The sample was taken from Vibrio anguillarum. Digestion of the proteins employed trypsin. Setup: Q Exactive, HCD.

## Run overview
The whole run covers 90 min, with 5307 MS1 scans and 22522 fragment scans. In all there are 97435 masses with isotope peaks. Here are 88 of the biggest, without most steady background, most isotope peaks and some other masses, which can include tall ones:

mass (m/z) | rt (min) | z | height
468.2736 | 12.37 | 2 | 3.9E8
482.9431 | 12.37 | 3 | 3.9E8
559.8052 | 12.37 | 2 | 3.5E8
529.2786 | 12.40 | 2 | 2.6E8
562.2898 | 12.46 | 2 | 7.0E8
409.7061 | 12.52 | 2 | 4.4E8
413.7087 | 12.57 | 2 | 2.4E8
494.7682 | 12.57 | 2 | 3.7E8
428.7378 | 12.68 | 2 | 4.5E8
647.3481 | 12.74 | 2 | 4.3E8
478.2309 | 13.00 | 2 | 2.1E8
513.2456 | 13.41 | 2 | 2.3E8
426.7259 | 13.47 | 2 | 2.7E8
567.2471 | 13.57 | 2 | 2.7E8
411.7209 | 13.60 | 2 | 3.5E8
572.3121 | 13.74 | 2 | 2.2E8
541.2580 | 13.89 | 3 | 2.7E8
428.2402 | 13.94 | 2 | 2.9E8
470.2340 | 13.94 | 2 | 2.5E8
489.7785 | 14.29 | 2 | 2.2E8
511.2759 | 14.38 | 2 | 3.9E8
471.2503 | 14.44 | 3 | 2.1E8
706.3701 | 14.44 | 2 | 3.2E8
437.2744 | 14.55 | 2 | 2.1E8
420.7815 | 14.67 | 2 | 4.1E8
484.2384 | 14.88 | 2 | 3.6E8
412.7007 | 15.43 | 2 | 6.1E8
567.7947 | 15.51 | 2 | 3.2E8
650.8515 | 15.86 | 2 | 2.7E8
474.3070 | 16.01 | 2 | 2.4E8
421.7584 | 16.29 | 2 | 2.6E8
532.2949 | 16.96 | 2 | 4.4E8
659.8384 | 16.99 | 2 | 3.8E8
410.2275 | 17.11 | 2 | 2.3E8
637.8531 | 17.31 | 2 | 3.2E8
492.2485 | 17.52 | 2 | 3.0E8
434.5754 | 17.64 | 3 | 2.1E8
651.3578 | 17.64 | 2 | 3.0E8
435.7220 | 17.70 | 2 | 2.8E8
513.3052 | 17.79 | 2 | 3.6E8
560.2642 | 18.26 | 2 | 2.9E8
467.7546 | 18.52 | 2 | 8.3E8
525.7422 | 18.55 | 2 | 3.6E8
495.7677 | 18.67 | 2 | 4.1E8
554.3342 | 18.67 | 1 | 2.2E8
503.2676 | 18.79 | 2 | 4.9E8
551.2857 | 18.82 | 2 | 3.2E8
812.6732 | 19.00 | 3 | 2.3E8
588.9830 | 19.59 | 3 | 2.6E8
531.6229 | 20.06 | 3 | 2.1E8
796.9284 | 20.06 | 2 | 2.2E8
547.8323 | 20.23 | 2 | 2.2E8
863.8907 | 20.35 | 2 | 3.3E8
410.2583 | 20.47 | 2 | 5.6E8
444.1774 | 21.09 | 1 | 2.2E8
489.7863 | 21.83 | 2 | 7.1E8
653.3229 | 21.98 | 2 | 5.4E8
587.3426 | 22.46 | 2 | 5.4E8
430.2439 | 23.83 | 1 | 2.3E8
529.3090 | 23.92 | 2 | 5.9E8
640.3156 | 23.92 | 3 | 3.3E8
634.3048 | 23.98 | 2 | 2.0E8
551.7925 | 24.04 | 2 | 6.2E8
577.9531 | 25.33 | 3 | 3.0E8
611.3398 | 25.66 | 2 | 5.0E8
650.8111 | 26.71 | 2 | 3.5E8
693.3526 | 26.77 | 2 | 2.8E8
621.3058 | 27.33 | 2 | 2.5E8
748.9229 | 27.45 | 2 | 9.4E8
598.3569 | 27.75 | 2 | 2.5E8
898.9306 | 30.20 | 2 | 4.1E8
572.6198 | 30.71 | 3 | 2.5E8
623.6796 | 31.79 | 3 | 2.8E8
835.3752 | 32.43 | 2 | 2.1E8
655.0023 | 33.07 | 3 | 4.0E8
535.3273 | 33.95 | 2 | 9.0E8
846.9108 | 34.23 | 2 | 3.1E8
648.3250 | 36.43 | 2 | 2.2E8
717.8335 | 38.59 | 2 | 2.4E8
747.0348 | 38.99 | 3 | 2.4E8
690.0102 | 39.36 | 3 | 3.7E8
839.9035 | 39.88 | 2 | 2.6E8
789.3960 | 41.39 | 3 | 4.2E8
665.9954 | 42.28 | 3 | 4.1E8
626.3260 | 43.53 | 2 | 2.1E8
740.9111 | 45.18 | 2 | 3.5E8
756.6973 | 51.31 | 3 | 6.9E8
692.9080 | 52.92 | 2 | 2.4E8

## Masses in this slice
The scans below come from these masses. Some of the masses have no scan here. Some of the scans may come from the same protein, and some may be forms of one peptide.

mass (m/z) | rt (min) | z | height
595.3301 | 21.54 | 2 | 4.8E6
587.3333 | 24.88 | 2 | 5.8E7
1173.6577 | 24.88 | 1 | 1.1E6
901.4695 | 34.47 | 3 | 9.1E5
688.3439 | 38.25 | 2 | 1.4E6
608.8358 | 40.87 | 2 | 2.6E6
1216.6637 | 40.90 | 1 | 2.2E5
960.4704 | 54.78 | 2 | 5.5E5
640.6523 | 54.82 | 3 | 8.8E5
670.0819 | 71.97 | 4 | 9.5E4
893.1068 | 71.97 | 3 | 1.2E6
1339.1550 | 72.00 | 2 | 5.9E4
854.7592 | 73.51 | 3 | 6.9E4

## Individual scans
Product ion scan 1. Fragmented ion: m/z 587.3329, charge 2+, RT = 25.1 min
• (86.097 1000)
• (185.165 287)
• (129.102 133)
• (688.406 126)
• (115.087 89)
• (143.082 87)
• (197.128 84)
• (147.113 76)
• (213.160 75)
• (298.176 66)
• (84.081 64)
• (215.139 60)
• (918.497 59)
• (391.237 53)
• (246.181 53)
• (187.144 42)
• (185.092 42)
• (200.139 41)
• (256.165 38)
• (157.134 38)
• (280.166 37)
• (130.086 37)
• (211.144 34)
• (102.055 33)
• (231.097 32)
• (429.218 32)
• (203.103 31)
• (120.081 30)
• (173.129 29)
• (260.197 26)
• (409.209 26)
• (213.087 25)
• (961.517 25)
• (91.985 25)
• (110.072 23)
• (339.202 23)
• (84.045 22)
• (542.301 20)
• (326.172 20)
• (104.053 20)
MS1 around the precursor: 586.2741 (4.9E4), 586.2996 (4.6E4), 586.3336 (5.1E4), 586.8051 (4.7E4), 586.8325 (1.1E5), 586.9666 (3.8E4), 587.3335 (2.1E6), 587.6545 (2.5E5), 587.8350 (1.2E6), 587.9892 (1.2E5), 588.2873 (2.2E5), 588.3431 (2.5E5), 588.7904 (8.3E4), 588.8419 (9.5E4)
Putative peptide: AAITEPSIMLK 99%
Labelled peaks:
  147.113 y1
  260.197 y2
  391.237 y3
  688.406 y6
  918.497 y8
  143.082 b2
  256.165 b3
  129.102 y1-H2O
  130.086 y1-NH3
  339.202 b4-H2O
  115.087 a2
  185.092 int. PS
  187.144 int. IT-CO
  197.128 int. IT-H2O
  203.103 int. TE-CO
  213.087 int. TE-H2O
  215.139 int. IT
  231.097 int. TE
  280.166 int. PSI-H2O
  298.176 int. PSI
  429.218 int. PSIM
  542.301 int. PSIML
  84.045 immonium E-H2O
  84.081 immonium K-NH3
  86.097 immonium L/I
  102.055 immonium E
  104.053 immonium M

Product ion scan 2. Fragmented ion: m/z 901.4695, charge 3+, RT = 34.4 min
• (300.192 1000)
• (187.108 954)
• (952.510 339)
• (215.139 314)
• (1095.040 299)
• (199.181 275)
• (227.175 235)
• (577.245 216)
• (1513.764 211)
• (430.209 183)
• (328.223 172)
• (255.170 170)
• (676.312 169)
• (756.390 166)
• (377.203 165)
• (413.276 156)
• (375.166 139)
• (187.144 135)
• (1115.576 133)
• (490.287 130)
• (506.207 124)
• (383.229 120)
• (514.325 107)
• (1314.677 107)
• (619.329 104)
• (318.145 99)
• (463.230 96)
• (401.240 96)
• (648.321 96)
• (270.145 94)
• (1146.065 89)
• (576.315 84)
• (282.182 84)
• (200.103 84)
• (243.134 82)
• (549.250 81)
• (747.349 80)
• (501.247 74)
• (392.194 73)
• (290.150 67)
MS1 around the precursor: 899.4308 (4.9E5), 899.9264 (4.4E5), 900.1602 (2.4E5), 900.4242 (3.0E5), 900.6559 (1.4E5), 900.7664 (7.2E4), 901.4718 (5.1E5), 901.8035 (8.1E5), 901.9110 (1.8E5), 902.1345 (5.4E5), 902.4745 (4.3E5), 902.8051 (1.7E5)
Putative peptide: SVIITPGYGMAVAQAQYPVHEITEK 99%
Labelled peaks:
  377.203 y3
  490.287 y4
  619.329 y5
  756.390 y6
  952.510 y8
  1115.576 y9
  1314.677 y11
  1513.764 y13
  1095.040 y20(2+)
  187.108 b2
  300.192 b3
  413.276 b4
  514.325 b5
  282.182 b3-H2O
  187.144 int. IT-CO
  199.181 int. II-CO
  200.103 int. AQ
  215.139 int. IT
  227.175 int. II
  243.134 int. EI
  318.145 int. PGY
  328.223 int. IIT
  375.166 int. PGYG
  463.230 int. PVHE
  506.207 int. PGYGM
  576.315 int. PVHEI
  577.245 int. PGYGMA

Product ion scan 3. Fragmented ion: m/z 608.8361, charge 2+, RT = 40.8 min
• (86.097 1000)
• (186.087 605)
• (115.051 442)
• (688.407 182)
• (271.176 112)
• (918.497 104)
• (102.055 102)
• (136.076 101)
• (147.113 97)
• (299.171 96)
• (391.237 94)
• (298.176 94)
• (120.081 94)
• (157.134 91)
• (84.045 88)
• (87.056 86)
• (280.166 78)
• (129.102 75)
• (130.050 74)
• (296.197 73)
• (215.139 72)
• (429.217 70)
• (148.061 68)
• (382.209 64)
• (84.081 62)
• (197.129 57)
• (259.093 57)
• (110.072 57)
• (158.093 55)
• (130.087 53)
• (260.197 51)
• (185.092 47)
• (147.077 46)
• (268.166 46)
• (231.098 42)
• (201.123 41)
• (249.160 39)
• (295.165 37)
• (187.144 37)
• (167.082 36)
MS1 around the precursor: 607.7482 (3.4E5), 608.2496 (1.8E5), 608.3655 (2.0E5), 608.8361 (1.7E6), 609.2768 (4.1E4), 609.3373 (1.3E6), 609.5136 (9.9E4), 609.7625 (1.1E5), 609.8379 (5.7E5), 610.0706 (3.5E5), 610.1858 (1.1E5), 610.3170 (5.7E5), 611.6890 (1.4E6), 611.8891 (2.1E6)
Relative to scan 1, the neutral mass is about 43.01 Da heavier. Shared peaks include that scan's y1, y2, y3, y6 and y8. Shifted by that mass: that scan's b2 to 186.087, b3 to 299.171.
Putative peptide: (+43.01)-AAITEPSIMLK 85%
Labelled peaks:
  147.113 y1
  260.197 y2
  391.237 y3
  688.407 y6
  918.497 y8
  115.051 b1
  186.087 b2
  299.171 b3
  129.102 y1-H2O
  130.087 y1-NH3
  382.209 b4-H2O
  87.056 a1
  158.093 a2
  271.176 a3
  167.082 int. PS-H2O
  185.092 int. PS
  187.144 int. IT-CO
  197.129 int. IT-H2O
  201.123 int. SI
  215.139 int. IT
  231.098 int. TE
  280.166 int. PSI-H2O
  298.176 int. PSI
  429.217 int. PSIM
  84.045 immonium E-H2O
  84.081 immonium K-NH3
  86.097 immonium L/I
  102.055 immonium E

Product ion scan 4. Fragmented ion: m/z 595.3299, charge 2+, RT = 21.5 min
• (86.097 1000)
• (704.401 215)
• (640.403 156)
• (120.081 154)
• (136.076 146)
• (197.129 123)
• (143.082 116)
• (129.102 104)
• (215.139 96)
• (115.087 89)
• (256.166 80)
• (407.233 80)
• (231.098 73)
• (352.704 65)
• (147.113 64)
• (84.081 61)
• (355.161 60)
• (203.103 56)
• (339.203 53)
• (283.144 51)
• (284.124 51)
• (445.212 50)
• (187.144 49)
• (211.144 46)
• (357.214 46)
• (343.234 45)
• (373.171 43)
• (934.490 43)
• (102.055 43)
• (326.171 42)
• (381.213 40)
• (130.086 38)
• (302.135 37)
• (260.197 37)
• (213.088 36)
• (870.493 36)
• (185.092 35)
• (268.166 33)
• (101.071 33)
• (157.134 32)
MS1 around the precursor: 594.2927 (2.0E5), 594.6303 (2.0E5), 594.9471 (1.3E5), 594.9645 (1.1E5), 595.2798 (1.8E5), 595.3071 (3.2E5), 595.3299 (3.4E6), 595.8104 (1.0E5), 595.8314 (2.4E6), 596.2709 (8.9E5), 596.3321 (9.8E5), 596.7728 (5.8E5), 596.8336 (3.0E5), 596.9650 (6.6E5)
Against scan 1, the neutral mass is about 15.99 Da heavier. Shared peaks include scan 1's b2, b3, y1 and y2. Shifted by that mass: that scan's y3 to 407.233, y6 to 704.401, y8 to 934.490.
Putative peptide: AAITEPSIM(+15.99)LK 99%
Labelled peaks:
  147.113 y1
  260.197 y2
  407.233 y3
  704.401 y6
  352.704 y6(2+)
  934.490 y8
  143.082 b2
  256.166 b3
  357.214 b4
  129.102 y1-H2O
  130.086 y1-NH3
  343.234 y3-CH4SO
  640.403 y6-CH4SO
  870.493 y8-CH4SO
  339.203 b4-H2O
  115.087 a2
  185.092 int. PS
  187.144 int. IT-CO
  197.129 int. IT-H2O
  203.103 int. TE-CO
  213.088 int. TE-H2O
  215.139 int. IT
  231.098 int. TE
  445.212 int. PSIM(+15.99)
  84.081 immonium K-NH3
  86.097 immonium L/I
  102.055 immonium E

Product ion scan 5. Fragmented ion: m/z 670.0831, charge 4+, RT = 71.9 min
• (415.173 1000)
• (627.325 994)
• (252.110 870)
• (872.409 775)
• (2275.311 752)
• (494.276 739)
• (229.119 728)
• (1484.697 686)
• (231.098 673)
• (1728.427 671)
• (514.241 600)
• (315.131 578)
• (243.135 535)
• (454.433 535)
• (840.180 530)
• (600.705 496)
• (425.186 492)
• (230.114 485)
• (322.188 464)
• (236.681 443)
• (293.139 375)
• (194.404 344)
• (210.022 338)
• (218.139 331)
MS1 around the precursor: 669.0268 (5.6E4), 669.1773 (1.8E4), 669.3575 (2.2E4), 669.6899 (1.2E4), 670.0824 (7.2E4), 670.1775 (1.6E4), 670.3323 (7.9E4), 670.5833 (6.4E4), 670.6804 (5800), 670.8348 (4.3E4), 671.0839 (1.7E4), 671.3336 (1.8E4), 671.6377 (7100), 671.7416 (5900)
Putative peptide: (+43.01)-AHYVLMNVEADQAVIDELETAFR 40%
Labelled peaks:
  322.188 y2
  494.276 y4
  252.110 b2
  415.173 b3
  514.241 b4
  627.325 b5
  872.409 b7
  315.131 int. ADQ

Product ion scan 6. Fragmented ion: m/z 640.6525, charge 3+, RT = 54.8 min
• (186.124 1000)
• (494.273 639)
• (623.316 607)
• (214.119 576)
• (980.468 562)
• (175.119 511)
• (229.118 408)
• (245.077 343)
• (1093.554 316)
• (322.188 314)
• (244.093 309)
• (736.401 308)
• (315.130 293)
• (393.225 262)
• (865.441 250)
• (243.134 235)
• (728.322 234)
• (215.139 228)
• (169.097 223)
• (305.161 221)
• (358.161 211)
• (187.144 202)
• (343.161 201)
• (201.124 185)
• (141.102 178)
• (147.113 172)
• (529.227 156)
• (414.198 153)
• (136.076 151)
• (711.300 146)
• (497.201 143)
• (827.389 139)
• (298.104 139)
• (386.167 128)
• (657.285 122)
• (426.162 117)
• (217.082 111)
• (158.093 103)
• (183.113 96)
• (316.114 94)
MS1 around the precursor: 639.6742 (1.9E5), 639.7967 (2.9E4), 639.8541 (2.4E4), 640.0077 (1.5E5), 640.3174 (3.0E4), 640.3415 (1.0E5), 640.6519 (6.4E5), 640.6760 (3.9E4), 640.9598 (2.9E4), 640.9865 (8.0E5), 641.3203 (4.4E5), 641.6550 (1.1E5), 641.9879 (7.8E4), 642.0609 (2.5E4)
Putative peptide: NVEADQAVIDELETAFR 99%
Labelled peaks:
  175.119 y1
  322.188 y2
  393.225 y3
  494.273 y4
  623.316 y5
  736.401 y6
  865.441 y7
  980.468 y8
  1093.554 y9
  214.119 b2
  343.161 b3
  414.198 b4
  529.227 b5
  657.285 b6
  728.322 b7
  827.389 b8
  158.093 y1-NH3
  305.161 y2-NH3
  711.300 b7-NH3
  186.124 a2
  201.124 int. VE-CO
  215.139 int. EL-CO
  217.082 int. DE-CO
  229.118 int. VE
  243.134 int. EL
  244.093 int. DQ
  245.077 int. DE
  298.104 int. EAD-H2O
  315.130 int. ADQ
  316.114 int. EAD
  358.161 int. IDE
  386.167 int. ADQA

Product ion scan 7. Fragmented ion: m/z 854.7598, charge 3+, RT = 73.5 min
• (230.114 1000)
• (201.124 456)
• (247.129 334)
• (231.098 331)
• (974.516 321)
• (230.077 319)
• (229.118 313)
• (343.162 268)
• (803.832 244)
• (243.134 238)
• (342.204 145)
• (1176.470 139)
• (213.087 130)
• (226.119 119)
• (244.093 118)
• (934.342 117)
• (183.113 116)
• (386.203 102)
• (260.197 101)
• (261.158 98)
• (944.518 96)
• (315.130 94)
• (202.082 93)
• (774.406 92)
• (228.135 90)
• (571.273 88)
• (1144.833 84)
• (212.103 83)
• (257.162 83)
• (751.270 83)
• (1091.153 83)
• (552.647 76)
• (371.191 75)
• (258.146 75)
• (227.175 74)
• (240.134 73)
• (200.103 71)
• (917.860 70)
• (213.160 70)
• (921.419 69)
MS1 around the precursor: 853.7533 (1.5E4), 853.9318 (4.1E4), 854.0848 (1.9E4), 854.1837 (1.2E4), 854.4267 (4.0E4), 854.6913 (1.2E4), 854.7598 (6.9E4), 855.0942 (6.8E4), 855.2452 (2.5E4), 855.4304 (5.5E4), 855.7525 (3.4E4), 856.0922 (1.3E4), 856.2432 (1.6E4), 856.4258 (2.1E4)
Putative peptide: LSC(+57.02)DDDEVIEVVTLSIQELEQK 60%
Labelled peaks:
  774.406 y6
  974.516 y8
  201.124 b2
  934.342 b8
  1176.470 b10
  257.162 y2-H2O
  258.146 y2-NH3
  386.203 y3-H2O
  183.113 b2-H2O
  342.204 int. EVI
  371.191 int. IQE

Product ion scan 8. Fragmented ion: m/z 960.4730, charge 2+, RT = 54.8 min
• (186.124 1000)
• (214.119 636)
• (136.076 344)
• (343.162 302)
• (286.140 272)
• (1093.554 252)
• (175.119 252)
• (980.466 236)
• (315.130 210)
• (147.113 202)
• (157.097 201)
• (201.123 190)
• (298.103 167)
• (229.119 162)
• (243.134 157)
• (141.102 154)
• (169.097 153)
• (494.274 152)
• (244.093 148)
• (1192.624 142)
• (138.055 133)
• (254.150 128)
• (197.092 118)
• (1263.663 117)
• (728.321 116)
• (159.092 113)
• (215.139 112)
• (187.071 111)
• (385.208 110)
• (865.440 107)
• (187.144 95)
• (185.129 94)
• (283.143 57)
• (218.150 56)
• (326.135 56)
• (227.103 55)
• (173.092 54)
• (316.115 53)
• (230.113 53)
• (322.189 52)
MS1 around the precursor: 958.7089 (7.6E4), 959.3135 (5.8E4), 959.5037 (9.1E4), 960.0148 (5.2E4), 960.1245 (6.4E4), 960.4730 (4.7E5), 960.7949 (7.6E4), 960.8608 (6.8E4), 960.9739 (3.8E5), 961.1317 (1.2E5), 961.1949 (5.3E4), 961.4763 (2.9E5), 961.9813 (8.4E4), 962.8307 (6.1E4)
Same neutral mass as scan 6, in a different charge state and at about the same time. Shared peaks include scan 6's b3, b7, y1, y2, y4, y7, y8 and y9.
Putative peptide: NVEADQAVIDELETAFR 99%
Labelled peaks:
  175.119 y1
  322.189 y2
  494.274 y4
  865.440 y7
  980.466 y8
  1093.554 y9
  1192.624 y10
  1263.663 y11
  214.119 b2
  343.162 b3
  728.321 b7
  197.092 b2-NH3
  326.135 b3-NH3
  186.124 a2
  173.092 int. TA
  187.071 int. AD
  201.123 int. VE-CO
  215.139 int. EL-CO
  229.119 int. VE
  243.134 int. EL
  244.093 int. DQ
  298.103 int. EAD-H2O
  315.130 int. ADQ
  316.115 int. EAD

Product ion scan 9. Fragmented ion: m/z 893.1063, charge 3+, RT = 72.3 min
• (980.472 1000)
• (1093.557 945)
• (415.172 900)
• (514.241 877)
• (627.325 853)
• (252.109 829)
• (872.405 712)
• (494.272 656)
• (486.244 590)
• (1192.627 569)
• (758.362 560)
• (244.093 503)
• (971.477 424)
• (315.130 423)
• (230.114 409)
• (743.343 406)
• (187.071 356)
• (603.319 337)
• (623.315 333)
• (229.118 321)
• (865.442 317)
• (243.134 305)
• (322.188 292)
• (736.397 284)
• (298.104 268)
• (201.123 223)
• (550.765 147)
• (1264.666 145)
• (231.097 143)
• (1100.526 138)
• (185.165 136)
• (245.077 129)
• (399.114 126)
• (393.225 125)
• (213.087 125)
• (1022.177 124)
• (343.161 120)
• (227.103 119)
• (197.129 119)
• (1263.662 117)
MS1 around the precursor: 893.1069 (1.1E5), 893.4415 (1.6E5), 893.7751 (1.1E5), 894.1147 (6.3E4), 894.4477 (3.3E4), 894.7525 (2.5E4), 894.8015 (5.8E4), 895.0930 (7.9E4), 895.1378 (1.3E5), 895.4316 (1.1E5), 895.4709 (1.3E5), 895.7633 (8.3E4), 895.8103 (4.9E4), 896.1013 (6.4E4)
Relative to scan 6, the neutral mass is about 757.36 Da heavier. The peaks in common include that scan's y2, y3, y4, y5, y6, y7, y8 and y9. Moved by the same mass: that scan's b2 to 971.477 (b8 here), b3 to 1100.526 (b9 here).
Putative peptide: (+43.01)-AHYVLMNVEADQAVIDELETAFR 90%
Labelled peaks:
  322.188 y2
  393.225 y3
  494.272 y4
  623.315 y5
  736.397 y6
  865.442 y7
  980.472 y8
  1093.557 y9
  1192.627 y10
  1263.662 y11
  252.109 b2
  415.172 b3
  514.241 b4
  627.325 b5
  758.362 b6
  872.405 b7
  971.477 b8
  486.244 b8(2+)
  1100.526 b9
  550.765 b9(2+)
  743.343 b13(2+)
  187.071 int. AD
  201.123 int. VE-CO
  213.087 int. ET-H2O
  229.118 int. VE
  231.097 int. ET
  243.134 int. EL
  244.093 int. DQ
  245.077 int. DE
  315.130 int. ADQ
  343.161 int. NVE
  1264.666 y11 iso1

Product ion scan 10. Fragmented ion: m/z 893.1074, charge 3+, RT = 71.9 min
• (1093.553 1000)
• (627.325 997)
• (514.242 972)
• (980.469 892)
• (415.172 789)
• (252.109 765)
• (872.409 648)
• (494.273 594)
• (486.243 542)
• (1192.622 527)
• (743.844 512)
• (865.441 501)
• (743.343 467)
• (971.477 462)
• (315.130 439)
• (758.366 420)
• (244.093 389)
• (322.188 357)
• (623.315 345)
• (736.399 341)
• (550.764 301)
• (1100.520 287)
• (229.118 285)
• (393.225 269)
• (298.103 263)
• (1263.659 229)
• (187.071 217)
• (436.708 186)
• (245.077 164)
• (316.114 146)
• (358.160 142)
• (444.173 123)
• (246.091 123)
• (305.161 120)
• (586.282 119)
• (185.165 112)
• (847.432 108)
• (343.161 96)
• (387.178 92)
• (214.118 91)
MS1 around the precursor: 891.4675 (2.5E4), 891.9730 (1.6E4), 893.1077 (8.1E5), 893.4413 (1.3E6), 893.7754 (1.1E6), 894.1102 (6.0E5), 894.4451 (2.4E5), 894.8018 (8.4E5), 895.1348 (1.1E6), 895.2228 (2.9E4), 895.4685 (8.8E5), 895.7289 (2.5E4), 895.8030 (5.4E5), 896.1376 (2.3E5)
Same precursor as scan 9 and at about the same time. The peaks in common include scan 9's y4, y5, y6, y7, y8, y9, y10 and y11.
Putative peptide: (+43.01)-AHYVLMNVEADQAVIDELETAFR 90%
Labelled peaks:
  322.188 y2
  393.225 y3
  494.273 y4
  623.315 y5
  736.399 y6
  865.441 y7
  980.469 y8
  1093.553 y9
  1192.622 y10
  1263.659 y11
  252.109 b2
  415.172 b3
  514.242 b4
  627.325 b5
  758.366 b6
  872.409 b7
  436.708 b7(2+)
  971.477 b8
  486.243 b8(2+)
  1100.520 b9
  550.764 b9(2+)
  586.282 b10(2+)
  743.343 b13(2+)
  305.161 y2-NH3
  847.432 y7-H2O
  387.178 a3
  187.071 int. AD
  214.118 int. NV
  229.118 int. VE
  244.093 int. DQ
  245.077 int. DE
  246.091 int. MN
  298.103 int. EAD-H2O
  315.130 int. ADQ
  316.114 int. EAD
  343.161 int. NVE
  358.160 int. IDE
  444.173 int. EADQ
  743.844 b13(2+) iso1

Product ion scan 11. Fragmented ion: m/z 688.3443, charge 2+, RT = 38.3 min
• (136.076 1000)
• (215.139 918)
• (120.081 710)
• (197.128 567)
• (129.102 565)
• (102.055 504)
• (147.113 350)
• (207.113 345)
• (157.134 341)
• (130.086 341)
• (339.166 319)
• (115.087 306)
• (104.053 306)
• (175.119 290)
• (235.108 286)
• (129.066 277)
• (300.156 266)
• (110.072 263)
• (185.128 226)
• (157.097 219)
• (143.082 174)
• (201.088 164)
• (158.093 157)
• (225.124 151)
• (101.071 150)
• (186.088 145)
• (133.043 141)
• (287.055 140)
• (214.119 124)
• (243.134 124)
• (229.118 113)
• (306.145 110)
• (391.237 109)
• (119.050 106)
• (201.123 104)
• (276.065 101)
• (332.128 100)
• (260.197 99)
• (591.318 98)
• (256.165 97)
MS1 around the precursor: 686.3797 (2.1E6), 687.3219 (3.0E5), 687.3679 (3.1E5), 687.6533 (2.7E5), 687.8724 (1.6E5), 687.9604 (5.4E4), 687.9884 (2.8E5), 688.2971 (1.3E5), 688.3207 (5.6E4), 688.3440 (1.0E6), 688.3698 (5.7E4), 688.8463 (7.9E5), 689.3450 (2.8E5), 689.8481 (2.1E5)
Putative peptide: EINAEEVAEMLK 90%
Labelled peaks:
  147.113 y1
  260.197 y2
  391.237 y3
  591.318 y5
  243.134 b2
  129.102 y1-H2O
  130.086 y1-NH3
  225.124 b2-H2O
  339.166 b3-H2O
  102.055 a1
  215.139 a2
  300.156 int. EVA
  332.128 int. AEM
  104.053 immonium M

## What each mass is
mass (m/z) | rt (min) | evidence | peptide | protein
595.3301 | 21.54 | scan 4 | AAITEPSIM(+15.99)LK | rpsF
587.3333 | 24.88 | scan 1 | AAITEPSIMLK | rpsF
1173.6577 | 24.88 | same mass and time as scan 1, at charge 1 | AAITEPSIMLK | rpsF
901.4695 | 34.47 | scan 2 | SVIITPGYGMAVAQAQYPVHEITEK | pntB
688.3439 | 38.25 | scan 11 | EINAEEVAEMLK | pntB
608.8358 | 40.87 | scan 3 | (+43.01)-AAITEPSIMLK | rpsF
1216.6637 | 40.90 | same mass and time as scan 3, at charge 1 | (+43.01)-AAITEPSIMLK | rpsF
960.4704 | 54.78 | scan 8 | NVEADQAVIDELETAFR | rpsF
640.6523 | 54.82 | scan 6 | NVEADQAVIDELETAFR | rpsF
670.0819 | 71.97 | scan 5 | (+43.01)-AHYVLMNVEADQAVIDELETAFR (only a guess) | rpsF, if the peptide is right
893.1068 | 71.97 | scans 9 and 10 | (+43.01)-AHYVLMNVEADQAVIDELETAFR | rpsF
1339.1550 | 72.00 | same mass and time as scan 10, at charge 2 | (+43.01)-AHYVLMNVEADQAVIDELETAFR | rpsF
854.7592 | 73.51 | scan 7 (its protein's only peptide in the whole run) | LSC(+57.02)DDDEVIEVVTLSIQELEQK (uncertain) | GDP-mannose pyrophosphatase (A0AAW4AXK0), if the peptide is right (rests on one peptide)

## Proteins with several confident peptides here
- Scans 1, 3, 4, 6, 8, 9 and 10: 3 peptides of Small ribosomal subunit protein bS6 (rpsF, A0A191W130). These scans cover residues 57-79 and 94-104 of its 122 residues. Scan 5 may belong here too.
- Scans 2 and 11: 2 peptides of NAD(P) transhydrogenase subunit beta (pntB, A0ABD4QXW6). These scans cover residues 289-300 and 304-328 of its 458 residues.